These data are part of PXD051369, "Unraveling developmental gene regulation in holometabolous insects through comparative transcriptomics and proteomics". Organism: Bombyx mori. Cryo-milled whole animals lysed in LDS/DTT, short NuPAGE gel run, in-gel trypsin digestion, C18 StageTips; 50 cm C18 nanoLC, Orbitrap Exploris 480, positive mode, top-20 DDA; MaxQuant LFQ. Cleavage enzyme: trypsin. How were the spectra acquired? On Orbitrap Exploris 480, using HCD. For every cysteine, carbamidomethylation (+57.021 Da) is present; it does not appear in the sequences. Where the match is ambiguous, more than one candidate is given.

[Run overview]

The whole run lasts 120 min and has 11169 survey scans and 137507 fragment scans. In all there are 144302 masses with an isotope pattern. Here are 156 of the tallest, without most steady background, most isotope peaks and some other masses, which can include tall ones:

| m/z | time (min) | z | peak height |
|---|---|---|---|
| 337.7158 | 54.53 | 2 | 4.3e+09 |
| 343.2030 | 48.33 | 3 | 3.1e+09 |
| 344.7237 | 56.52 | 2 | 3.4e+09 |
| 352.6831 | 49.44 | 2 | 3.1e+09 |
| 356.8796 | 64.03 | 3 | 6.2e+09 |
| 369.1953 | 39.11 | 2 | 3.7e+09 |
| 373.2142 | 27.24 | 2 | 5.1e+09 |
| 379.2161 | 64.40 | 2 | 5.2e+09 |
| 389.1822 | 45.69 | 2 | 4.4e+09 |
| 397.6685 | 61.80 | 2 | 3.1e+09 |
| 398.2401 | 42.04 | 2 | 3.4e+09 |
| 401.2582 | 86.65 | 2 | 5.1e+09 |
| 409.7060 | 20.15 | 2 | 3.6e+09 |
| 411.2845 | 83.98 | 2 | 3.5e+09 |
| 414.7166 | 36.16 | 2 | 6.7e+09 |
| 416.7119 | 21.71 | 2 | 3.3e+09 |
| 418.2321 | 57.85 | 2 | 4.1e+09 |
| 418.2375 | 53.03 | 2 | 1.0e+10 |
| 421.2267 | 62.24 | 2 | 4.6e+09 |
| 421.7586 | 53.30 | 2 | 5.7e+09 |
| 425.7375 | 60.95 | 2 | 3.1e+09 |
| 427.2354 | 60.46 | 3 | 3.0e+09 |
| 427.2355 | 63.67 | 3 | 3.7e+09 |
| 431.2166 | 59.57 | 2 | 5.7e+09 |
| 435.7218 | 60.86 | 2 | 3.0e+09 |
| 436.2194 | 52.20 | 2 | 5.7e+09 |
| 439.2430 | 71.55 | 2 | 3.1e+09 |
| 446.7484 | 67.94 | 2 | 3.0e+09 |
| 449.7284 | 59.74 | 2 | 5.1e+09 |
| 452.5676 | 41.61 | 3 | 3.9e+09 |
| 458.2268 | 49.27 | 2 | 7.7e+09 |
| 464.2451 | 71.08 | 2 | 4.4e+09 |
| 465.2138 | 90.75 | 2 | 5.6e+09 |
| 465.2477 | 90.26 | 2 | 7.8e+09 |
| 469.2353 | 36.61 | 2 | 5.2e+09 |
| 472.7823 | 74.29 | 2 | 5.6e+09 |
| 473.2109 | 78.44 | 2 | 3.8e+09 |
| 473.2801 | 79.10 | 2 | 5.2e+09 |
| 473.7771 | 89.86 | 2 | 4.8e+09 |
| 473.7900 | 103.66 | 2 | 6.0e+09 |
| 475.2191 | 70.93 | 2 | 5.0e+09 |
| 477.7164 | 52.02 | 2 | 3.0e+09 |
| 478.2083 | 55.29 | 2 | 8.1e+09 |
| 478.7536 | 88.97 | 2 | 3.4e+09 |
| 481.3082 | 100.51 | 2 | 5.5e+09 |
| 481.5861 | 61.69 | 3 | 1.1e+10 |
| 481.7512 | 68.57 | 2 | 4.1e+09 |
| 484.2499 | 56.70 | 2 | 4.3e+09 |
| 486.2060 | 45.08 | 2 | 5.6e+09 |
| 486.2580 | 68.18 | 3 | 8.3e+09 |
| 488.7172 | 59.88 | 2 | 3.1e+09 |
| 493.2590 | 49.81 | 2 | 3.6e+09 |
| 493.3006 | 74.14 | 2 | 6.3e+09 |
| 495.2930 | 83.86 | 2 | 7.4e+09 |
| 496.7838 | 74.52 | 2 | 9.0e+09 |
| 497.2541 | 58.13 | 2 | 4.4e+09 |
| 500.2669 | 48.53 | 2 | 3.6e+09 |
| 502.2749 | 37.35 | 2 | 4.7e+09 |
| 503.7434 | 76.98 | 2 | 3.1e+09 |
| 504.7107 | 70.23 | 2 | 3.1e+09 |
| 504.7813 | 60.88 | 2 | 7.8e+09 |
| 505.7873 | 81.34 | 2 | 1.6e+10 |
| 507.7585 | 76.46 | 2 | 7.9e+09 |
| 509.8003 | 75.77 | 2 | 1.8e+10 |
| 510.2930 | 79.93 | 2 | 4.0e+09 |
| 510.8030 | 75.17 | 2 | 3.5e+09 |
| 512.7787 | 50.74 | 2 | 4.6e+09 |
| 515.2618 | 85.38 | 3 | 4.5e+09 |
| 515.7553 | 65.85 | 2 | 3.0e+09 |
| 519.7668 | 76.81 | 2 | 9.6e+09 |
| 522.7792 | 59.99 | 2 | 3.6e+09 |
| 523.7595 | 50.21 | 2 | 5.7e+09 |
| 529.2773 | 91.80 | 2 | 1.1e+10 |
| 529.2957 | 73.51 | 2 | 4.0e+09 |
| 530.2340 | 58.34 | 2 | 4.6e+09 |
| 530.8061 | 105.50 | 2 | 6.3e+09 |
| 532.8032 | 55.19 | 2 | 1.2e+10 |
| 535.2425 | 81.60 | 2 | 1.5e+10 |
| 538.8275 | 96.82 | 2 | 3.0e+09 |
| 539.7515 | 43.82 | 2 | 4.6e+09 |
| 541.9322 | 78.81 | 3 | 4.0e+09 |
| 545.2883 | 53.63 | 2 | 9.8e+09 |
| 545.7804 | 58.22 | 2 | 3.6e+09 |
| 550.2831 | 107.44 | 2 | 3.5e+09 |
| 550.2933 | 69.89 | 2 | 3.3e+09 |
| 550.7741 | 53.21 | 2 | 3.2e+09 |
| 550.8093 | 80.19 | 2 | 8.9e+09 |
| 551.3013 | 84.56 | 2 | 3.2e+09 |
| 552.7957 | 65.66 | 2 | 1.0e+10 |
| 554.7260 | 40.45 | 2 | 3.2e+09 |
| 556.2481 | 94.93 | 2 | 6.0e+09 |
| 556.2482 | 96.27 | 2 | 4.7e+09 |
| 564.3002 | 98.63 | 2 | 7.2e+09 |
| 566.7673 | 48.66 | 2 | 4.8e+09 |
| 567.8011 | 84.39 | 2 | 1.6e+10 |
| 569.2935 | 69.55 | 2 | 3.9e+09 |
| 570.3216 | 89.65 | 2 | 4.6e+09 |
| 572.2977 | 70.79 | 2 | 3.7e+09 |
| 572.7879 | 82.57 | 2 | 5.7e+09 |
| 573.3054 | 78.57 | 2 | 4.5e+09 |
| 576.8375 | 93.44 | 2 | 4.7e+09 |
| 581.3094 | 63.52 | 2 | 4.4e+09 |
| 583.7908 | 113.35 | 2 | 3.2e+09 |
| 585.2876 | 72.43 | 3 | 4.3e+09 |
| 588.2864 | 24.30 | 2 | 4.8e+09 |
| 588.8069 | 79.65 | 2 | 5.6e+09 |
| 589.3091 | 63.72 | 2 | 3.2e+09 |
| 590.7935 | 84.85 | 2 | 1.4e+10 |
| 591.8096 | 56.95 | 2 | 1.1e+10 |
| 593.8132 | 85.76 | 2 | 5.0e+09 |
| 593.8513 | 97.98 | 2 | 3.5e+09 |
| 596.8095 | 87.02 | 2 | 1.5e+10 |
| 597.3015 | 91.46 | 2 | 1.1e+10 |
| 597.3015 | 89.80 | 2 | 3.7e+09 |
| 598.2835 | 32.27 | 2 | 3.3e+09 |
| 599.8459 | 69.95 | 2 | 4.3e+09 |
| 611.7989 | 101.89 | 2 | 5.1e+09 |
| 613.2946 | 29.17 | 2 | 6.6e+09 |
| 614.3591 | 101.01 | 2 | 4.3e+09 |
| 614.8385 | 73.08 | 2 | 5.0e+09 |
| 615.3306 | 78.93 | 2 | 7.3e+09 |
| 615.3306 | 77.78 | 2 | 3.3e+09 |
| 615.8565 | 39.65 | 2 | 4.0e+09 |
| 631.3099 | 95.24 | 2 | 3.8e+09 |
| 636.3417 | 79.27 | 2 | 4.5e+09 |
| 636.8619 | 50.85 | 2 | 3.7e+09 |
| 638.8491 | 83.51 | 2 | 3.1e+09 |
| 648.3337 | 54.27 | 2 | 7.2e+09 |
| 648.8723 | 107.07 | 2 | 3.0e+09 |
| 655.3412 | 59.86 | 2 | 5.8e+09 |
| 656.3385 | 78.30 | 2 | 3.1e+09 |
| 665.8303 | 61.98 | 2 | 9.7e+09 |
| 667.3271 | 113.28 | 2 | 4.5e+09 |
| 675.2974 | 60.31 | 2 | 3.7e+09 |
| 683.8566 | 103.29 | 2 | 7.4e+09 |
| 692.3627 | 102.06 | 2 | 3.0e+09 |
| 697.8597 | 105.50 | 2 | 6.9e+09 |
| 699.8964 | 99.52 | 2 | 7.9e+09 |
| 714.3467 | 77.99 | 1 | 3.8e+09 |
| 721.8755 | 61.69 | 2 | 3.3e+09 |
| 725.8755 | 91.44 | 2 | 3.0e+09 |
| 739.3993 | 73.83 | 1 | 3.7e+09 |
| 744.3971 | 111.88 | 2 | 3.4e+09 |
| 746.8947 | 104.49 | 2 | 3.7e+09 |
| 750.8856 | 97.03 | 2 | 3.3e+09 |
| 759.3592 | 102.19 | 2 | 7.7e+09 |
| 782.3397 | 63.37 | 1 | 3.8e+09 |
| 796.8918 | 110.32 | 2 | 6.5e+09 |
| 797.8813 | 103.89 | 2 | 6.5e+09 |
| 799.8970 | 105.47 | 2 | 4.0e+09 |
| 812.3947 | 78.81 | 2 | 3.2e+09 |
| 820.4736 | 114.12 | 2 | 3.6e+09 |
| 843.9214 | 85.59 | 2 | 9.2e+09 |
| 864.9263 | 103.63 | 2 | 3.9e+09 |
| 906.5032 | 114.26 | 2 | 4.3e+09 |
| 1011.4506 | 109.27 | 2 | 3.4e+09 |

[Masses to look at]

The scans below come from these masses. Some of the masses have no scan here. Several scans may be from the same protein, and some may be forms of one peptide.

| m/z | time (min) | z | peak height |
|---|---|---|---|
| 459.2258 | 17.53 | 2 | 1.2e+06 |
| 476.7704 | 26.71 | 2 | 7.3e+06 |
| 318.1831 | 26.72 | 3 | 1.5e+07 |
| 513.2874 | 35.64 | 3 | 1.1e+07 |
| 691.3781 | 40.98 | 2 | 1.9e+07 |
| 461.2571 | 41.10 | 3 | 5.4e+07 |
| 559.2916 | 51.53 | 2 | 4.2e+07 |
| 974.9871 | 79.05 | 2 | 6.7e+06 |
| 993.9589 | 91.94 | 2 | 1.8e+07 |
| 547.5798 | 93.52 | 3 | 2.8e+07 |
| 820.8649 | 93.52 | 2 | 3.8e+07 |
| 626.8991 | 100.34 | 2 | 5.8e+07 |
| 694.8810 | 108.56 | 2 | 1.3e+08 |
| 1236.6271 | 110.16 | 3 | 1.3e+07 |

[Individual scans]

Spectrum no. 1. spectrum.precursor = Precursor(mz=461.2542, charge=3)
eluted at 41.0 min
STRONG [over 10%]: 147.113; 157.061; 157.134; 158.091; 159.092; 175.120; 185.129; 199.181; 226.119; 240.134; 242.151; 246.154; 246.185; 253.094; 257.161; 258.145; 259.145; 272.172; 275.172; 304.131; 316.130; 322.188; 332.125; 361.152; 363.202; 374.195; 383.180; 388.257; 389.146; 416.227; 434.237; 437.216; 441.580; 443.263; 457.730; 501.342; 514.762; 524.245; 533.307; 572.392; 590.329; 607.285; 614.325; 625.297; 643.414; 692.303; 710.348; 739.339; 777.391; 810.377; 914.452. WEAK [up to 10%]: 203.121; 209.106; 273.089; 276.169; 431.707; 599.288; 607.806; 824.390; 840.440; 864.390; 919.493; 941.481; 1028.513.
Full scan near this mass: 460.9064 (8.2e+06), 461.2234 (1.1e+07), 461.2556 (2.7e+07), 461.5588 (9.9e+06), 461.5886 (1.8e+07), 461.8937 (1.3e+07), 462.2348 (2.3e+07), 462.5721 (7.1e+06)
Peak labels: y1 +K at 147.11, y2 +Q at 275.17, y3 +L at 388.26, y4 +L at 501.34, y6 +AA at 643.41, b2 +LA at 185.13, b3 +H at 322.19, b4 +D at 437.22, b5 +S at 524.25, b6 +T at 625.30, b7 +N at 739.34, b8 +A at 810.38, y2-H2O at 257.16, y2-NH3 at 258.15, b6-H2O at 607.29, b9-NH3 at 864.39, a2 at 157.13
Hits:
* LAHDSTNAALLQK (0.99)

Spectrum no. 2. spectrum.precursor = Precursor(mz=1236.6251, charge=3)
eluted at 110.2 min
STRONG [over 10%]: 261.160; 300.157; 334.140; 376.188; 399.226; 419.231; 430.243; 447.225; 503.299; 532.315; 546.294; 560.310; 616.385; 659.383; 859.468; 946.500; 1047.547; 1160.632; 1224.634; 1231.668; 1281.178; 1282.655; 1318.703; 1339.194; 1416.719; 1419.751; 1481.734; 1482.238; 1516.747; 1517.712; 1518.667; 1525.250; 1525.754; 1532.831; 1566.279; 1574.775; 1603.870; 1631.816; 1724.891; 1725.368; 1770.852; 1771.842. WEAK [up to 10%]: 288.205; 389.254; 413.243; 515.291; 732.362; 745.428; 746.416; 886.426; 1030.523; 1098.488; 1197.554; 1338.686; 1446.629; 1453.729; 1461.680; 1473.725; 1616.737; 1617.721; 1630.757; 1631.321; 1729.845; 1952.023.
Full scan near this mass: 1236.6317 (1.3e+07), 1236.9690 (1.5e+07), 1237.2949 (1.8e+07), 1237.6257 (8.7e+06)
Peak labels: y2 +LR at 288.21, y3 +T at 389.25, y4 +N at 503.30, y5 +I at 616.39, y6 +E at 745.43, y7 +N at 859.47, y7(2+) at 430.24, y8 +S at 946.50, y9 +T at 1047.55, y10 +I at 1160.63, y11 +A at 1231.67, y12 +S at 1318.70, y13 +T at 1419.75, y14 +L at 1532.83, y15 +A at 1603.87, y18 +YNA at 1952.02, y22(2+) at 1224.63, y23(2+) +I at 1281.18, y24(2+) +D at 1338.69, y27(2+) +GND at 1481.73, y28(2+) +S at 1525.25, y29(2+) +V at 1574.78, y30(2+) +I at 1631.32, b2 +FL at 261.16, b3 +D at 376.19, b4 +A at 447.23, b5 +I at 560.31, b6 +V at 659.38, b7 +S at 746.42, b13 at 1416.72, b28(2+) at 1482.24, y9-NH3 at 1030.52, y28-NH3(2+) at 1516.75, y29-NH3(2+) at 1566.28, b28-NH3(2+) at 1473.73, a4 at 419.23, a5 at 532.32, internal LDA at 300.16, internal DAIV at 399.23, internal LDAI at 413.24, y24(2+) M+1 at 1339.19, y28(2+) M+1 at 1525.75, y30(2+) M+1 at 1631.82
Hits:
* FLDAIVSGNDDIRPQDYNAALTSAITSNEINTLR (0.99)

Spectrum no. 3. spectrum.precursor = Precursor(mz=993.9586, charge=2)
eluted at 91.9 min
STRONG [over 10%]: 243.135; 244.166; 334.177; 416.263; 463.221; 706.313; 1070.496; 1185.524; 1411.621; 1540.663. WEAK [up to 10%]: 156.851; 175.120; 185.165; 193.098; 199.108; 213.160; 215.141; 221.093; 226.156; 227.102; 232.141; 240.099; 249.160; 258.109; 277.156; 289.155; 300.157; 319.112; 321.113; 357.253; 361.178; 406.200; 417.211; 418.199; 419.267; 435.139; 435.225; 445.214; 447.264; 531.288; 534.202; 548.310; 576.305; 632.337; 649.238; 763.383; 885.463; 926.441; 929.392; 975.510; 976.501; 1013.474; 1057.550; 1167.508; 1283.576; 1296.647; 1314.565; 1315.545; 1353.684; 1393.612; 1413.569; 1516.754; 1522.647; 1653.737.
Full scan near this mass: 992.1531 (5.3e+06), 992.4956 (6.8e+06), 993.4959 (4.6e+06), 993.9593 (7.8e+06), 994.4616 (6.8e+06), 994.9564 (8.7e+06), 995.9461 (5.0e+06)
Peak labels: y1 +R at 175.12, y3 +LQ at 416.26, y4 +D at 531.29, y5 +T at 632.34, y6 +M at 763.38, y7 +Y at 926.44, y8 +S at 1013.47, y9 +G at 1070.50, y10 +N[+0.9840] at 1185.52, y11 +E at 1314.57, y12 +P at 1411.62, y12(2+) at 706.31, y13 +E at 1540.66, y14 +L at 1653.74, b3 +LGY at 334.18, b4 +L at 447.26, b5 +E at 576.31, y10-H2O at 1167.51, y12-H2O at 1393.61, y13-H2O at 1522.65, a4 at 419.27, a5 at 548.31, internal GY-CO at 193.10, internal EP-CO at 199.11, internal LE-CO at 215.14, internal GY at 221.09, internal EP at 227.10, internal LE at 243.14, internal YL-CO at 249.16, internal YL at 277.16, internal YLE at 406.20, internal GYLE at 463.22
Hits:
* LGYLEPEN[+0.9840]GSYMTDLQR (0.99)

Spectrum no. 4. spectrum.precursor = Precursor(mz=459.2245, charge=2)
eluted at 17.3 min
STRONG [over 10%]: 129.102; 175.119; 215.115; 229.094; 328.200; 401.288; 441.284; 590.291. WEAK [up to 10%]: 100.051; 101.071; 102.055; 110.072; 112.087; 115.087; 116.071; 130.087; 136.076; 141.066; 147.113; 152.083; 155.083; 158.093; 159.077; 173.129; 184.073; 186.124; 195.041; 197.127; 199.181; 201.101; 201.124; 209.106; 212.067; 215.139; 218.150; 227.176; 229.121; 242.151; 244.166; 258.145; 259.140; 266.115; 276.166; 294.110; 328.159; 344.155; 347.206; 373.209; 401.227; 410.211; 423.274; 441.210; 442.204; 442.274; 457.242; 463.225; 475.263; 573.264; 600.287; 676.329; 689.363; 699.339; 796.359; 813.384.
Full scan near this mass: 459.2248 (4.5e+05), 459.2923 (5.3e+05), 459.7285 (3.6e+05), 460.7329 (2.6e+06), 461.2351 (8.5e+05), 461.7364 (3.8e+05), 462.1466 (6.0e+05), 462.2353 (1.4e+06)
Peak labels: y1 +R at 175.12, y2 +T at 276.17, y3 +A at 347.21, y4 +Q at 475.26, y5 +D at 590.29, y6 +V at 689.36, b2 +NN at 229.09, b3 +V at 328.16, y1-NH3 at 158.09, y2-NH3 at 259.14, y5-NH3 at 573.26, b2-NH3 at 212.07, a2 at 201.10, Q immonium at 101.07, R-NH3 immonium at 112.09
Hits:
* NNVDQATR (0.99)

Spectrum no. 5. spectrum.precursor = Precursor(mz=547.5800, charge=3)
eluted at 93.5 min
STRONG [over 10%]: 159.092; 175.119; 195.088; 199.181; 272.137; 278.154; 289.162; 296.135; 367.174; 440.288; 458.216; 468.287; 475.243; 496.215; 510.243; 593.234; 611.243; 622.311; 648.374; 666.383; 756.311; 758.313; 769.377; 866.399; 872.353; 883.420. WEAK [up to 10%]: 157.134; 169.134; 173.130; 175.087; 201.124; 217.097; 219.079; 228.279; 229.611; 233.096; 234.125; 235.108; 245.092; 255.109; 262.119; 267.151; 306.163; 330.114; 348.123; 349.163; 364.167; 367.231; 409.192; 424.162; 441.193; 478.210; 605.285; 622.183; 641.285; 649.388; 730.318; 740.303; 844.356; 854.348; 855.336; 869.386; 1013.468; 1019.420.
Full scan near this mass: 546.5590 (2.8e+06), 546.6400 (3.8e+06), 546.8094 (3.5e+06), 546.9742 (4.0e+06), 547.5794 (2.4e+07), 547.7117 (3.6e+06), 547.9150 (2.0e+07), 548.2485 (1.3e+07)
Peak labels: y1 +R at 175.12, y2 +N at 289.16, y3 +W at 475.24, y4 +F at 622.31, y5 +F at 769.38, y6 +N at 883.42, b2 +HG at 195.09, b3 +T at 296.14, b4 +A at 367.17, b5 +E at 496.22, b6 +D at 611.24, b7 +F at 758.31, b8 +N at 872.35, b9 +F at 1019.42, y2-NH3 at 272.14, y3-NH3 at 458.22, y3-NH3(2+) at 229.61, y4-NH3 at 605.29, y6-NH3 at 866.40, y7-NH3 at 1013.47, b4-H2O at 349.16, b4-H2O(2+) at 175.09, b5-H2O at 478.21, b6-H2O at 593.23, b7-H2O at 740.30, b8-H2O at 854.35, b8-NH3 at 855.34, a7 at 730.32, a8 at 844.36, internal FN-CO at 234.13, internal FN at 262.12, W immonium at 159.09
Hits:
* HGTAEDFNFFWNR (0.99)

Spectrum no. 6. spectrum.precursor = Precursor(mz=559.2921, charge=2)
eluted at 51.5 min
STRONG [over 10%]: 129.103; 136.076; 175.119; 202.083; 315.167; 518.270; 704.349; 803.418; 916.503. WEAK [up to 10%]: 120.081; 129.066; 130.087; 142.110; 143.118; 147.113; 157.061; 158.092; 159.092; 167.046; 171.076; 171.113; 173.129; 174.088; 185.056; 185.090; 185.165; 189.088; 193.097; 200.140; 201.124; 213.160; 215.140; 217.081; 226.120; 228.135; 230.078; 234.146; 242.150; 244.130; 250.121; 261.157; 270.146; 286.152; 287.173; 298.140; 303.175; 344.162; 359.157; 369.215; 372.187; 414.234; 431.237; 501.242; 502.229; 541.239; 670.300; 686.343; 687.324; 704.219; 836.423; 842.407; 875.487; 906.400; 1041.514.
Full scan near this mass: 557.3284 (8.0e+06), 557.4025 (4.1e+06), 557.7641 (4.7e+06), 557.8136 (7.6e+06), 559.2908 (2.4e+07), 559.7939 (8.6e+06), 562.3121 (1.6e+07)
Peak labels: y1 +R at 175.12, y2 +Q at 303.18, y3 +Q at 431.24, y4 +S at 518.27, y5 +W at 704.35, y6 +V at 803.42, y7 +L at 916.50, b2 +SN at 202.08, b3 +L at 315.17, b4 +V at 414.23, y1-NH3 at 158.09, y2-NH3 at 286.15, y4-NH3 at 501.24, y5-H2O at 686.34, y5-NH3 at 687.32, y5-NH3(2+) at 344.16, b2-NH3 at 185.06, b3-NH3 at 298.14, a2 at 174.09, a3 at 287.17, internal LV-CO at 185.17, internal NL-CO at 200.14, internal LV at 213.16, internal NL at 228.14, W immonium at 159.09
Hits:
* SNLVWSQQR (0.99)

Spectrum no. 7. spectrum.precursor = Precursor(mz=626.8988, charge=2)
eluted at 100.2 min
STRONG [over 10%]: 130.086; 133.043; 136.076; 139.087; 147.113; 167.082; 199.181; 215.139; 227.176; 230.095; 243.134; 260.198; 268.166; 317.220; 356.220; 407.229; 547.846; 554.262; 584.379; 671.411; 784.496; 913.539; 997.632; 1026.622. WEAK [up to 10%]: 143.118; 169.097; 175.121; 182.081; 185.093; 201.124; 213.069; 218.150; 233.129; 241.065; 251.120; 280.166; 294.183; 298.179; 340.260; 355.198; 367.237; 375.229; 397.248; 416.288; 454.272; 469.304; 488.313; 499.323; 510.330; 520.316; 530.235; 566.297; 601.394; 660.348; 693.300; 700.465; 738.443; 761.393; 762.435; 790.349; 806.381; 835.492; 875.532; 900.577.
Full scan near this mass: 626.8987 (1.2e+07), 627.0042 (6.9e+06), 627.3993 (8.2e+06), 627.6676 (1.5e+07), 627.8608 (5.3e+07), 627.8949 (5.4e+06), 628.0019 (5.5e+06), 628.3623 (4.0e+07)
Peak labels: y1 +K at 147.11, y2 +A at 218.15, y3 +V at 317.22, y4 +V at 416.29, y6 +PA at 584.38, y7 +S at 671.41, y8 +L at 784.50, y9 +E at 913.54, y10 +L at 1026.62, b2 +LI at 227.18, b3 +L at 340.26, b4 +E at 469.30, y1-NH3 at 130.09, y2-NH3 at 201.12, a2 at 199.18, internal SP-H2O at 167.08, internal PA at 169.10, internal SP at 185.09, internal LE-CO at 215.14, internal LE at 243.13, internal PAV at 268.17, internal LSP-H2O at 280.17, internal LSP at 298.18, internal SPAV at 355.20, internal ILE at 356.22, internal PAVV at 367.24
Hits:
* LILELSPAVVAK (0.99)
Looks chimeric with: CPPSIVLIDLK (2+), giving y2 at 260.20, y5 at 601.39, y6 at 700.47, y8 at 900.58, y9 at 997.63

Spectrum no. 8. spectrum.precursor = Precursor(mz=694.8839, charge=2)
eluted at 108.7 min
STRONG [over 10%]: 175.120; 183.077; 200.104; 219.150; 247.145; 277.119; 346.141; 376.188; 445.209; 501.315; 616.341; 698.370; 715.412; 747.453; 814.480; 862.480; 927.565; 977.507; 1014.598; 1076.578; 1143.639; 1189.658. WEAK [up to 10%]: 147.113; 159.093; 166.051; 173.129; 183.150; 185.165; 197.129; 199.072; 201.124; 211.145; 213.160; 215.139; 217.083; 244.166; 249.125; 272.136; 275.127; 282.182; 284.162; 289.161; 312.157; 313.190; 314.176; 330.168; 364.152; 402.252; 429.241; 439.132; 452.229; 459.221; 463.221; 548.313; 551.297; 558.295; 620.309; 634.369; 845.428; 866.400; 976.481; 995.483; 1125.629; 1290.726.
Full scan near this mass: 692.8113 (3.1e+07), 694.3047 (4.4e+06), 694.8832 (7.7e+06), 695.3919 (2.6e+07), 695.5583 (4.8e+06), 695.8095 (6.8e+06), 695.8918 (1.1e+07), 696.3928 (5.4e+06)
Peak labels: y1 +R at 175.12, y5 at 634.37, y6 +I at 747.45, y7 +D at 862.48, y8 +D at 977.51, y9 +V at 1076.58, y10 +I at 1189.66, b2 +AQ at 200.10, b3 +I at 313.19, b2-NH3 at 183.08, internal DIF at 376.19
Hits:
* AQIVDDIFQLAR (0.99)

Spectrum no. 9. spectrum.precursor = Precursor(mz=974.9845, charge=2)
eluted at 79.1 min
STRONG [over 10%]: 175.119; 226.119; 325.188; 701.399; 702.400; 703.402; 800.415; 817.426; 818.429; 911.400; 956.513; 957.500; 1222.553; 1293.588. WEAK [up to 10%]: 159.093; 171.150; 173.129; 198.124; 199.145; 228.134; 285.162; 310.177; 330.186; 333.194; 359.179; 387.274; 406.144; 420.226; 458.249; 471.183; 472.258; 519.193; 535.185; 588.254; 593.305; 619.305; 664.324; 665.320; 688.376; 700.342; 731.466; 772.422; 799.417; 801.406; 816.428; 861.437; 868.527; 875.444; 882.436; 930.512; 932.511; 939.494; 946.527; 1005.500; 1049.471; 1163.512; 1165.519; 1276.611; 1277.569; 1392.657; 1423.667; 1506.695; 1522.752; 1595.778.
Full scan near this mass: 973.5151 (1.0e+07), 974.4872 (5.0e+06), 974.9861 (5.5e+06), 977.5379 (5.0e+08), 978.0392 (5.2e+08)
Peak labels: y1 +R at 175.12, y6 at 688.38, y9 +TTD at 1005.50, y11 +GC at 1222.55, y12 +A at 1293.59, y13 +V at 1392.66, y14 +N at 1506.70, b2 +VV at 199.15, b3 +M at 330.19, y4-NH3 at 472.26, a2 at 171.15
Hits:
* VVMLNVAGCTTDQASLNR (0.99)

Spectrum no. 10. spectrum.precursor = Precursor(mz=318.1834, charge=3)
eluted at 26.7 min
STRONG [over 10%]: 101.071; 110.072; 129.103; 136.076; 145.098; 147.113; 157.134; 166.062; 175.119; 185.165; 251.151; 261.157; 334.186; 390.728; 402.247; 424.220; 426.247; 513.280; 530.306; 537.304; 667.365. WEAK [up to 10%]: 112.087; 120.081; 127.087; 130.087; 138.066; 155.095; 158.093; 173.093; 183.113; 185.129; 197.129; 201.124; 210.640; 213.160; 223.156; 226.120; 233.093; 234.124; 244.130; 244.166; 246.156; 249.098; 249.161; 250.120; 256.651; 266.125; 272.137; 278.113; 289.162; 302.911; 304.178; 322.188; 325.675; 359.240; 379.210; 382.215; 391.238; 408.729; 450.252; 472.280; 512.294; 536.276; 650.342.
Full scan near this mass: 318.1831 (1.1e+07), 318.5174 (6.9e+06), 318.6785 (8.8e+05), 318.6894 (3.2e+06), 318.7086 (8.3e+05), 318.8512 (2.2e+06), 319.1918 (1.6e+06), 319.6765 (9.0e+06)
Peak labels: y1 +R at 175.12, y2 +N at 289.16, y3 +L at 402.25, y4 +Q at 530.31, y5 +H at 667.37, y5(2+) at 334.19, y6(2+) +I at 390.73, y7(2+) +A at 426.25, b2 +TA at 173.09, y1-NH3 at 158.09, y2-NH3 at 272.14, y4-H2O at 512.29, y4-NH3 at 513.28, y5-NH3 at 650.34, y5-NH3(2+) at 325.68, y6-NH3(2+) at 382.22, a2 at 145.10, internal AI-CO at 157.13, internal AI at 185.13, internal IH-CO at 223.16, internal IH at 251.15, internal HQ at 266.13, internal AIH at 322.19, internal IHQ at 379.21, Q immonium at 101.07, H immonium at 110.07, R-NH3 immonium at 112.09
Hits:
* TAIHQLNR (0.99)

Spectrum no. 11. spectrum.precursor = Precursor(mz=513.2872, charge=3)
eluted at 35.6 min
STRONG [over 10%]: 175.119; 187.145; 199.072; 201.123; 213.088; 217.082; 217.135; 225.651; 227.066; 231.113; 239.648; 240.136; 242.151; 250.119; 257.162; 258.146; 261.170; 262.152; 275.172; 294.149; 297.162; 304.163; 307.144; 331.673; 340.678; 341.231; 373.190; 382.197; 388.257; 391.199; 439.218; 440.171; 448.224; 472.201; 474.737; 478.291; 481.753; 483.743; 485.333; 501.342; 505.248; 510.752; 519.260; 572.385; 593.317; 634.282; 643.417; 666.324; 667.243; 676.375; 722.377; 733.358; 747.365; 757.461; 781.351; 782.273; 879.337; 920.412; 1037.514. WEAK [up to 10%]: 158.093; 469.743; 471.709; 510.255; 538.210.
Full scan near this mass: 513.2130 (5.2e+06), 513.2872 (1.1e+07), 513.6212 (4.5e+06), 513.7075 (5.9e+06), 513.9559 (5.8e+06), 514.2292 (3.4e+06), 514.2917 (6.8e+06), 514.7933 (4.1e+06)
Relative to scan 1, this peptide measures about 156.10 Da heavier. The peaks in common include scan 1's y2, y3, y4 and y6. Moved by the same mass: that scan's b2 to 341.23 (b3 here), b3 to 478.29 (b4 here), b4 to 593.32 (b5 here).
Peak labels: y2 +QK at 275.17, y3 +L at 388.26, y4 +L at 501.34, y6 +AA at 643.42, y7 +N at 757.46, b3 +RLA at 341.23, b4 +H at 478.29, b4(2+) at 239.65, b5 +D at 593.32, b5(2+) at 297.16, b6(2+) +S at 340.68, b7(2+) +T at 391.20, b8(2+) +N at 448.22, b9(2+) +A at 483.74, b10 +A at 1037.51, b10(2+) at 519.26, y2-H2O at 257.16, y2-NH3 at 258.15, b6-H2O(2+) at 331.67, b7-H2O(2+) at 382.20, b8-H2O(2+) at 439.22, b9-H2O(2+) at 474.74, b10-H2O(2+) at 510.26, b10-NH3(2+) at 510.75, internal LQ at 242.15
Hits:
* RLAHDSTNAALLQK (0.99)

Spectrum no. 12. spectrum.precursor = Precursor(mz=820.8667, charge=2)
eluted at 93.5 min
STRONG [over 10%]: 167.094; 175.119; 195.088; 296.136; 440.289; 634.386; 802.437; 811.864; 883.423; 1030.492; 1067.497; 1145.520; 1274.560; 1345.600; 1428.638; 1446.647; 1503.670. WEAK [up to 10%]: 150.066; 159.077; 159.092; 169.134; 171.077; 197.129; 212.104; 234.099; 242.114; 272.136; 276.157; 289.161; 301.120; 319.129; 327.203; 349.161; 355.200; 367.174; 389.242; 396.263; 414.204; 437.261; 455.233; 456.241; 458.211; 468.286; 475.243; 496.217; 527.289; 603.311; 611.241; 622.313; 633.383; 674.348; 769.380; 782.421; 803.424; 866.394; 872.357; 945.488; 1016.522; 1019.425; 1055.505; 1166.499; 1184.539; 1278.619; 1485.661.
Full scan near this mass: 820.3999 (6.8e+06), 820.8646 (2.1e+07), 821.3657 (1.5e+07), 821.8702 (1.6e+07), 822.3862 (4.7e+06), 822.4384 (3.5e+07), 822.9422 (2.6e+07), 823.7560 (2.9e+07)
The same neutral mass as scan 5, at another charge and at about the same time. Recurring here: that scan's b8, b9, y1, y2, y3, y4, y5 and y6.
Peak labels: y1 +R at 175.12, y2 +N at 289.16, y3 +W at 475.24, y4 +F at 622.31, y5 +F at 769.38, y6 +N at 883.42, y7 +F at 1030.49, y8 +D at 1145.52, y9 +E at 1274.56, y10 +A at 1345.60, y11 +T at 1446.65, y12 +G at 1503.67, b2 +HG at 195.09, b3 +T at 296.14, b4 +A at 367.17, b5 +E at 496.22, b6 +D at 611.24, b8 +FN at 872.36, b9 +F at 1019.43, b10 +F at 1166.50, y2-NH3 at 272.14, y6-NH3 at 866.39, y11-H2O at 1428.64, y12-H2O at 1485.66, b4-H2O at 349.16, a2 at 167.09, prec-H2O(2+) at 811.86, internal GT at 159.08, W immonium at 159.09
Hits:
* HGTAEDFNFFWNR (0.99)

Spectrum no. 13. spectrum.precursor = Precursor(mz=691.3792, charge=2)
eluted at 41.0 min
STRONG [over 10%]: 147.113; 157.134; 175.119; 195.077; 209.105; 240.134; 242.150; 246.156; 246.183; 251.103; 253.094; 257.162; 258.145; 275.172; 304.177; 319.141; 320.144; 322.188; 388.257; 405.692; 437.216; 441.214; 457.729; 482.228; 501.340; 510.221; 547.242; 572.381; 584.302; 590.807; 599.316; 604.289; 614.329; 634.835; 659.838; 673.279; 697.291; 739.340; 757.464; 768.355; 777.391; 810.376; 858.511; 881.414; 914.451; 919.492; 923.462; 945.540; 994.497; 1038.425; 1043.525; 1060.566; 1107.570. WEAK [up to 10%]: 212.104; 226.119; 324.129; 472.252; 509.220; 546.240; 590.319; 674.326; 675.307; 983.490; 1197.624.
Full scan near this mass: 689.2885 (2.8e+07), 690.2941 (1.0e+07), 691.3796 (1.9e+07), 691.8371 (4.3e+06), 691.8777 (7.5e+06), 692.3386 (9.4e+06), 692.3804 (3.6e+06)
The same neutral mass as scan 1, at another charge and at about the same time. Shared peaks include scan 1's b3, b4, b7, b8, y1, y2, y3 and y4.
Peak labels: y1 +K at 147.11, y2 +Q at 275.17, y3 +L at 388.26, y4 +L at 501.34, y5 +A at 572.38, y7 +NA at 757.46, y8 +T at 858.51, y9 +S at 945.54, y10 +D at 1060.57, y11 +H at 1197.62, y11(2+) at 599.32, y12(2+) +A at 634.84, b3 +LAH at 322.19, b4 +D at 437.22, b7 +STN at 739.34, b8 +A at 810.38, b8(2+) at 405.69, b9 +A at 881.41, b9(2+) at 441.21, b10 +L at 994.50, y2-H2O at 257.16, y2-NH3 at 258.15, y11-NH3(2+) at 590.81, b3-H2O at 304.18, a2 at 157.13, internal AH at 209.11, internal LQ at 242.15, internal HD at 253.09, internal AHD at 324.13
Hits:
* LAHDSTNAALLQK (0.99)

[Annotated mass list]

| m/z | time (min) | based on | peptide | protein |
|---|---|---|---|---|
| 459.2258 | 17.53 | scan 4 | NNVDQATR | APN |
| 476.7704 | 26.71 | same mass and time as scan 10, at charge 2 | TAIHQLNR | APN |
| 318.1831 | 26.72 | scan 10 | TAIHQLNR | APN |
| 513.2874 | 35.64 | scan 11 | RLAHDSTNAALLQK | APN |
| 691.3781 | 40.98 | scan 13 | LAHDSTNAALLQK | APN |
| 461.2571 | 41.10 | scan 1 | LAHDSTNAALLQK | APN |
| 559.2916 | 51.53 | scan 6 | SNLVWSQQR | APN |
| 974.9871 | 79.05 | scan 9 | VVMLNVAGCTTDQASLNR | APN |
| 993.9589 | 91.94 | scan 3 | LGYLEPEN[+0.9840]GSYMTDLQR | APN |
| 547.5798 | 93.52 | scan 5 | HGTAEDFNFFWNR | APN |
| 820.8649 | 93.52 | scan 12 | HGTAEDFNFFWNR | APN |
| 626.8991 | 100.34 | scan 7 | LILELSPAVVAK | APN |
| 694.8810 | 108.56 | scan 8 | AQIVDDIFQLAR | APN |
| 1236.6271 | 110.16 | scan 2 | FLDAIVSGNDDIRPQDYNAALTSAITSNEINTLR | APN |

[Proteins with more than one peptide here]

- Scans 1, 2, 3, 4, 5, 6, 7, 8, 9, 10, 11, 12 and 13: 11 peptides of Aminopeptidase (APN, O76803). These scans cover residues 627-646, 684-726, 773-785, 796-847, 854-861 and 913-921 of its 986 residues.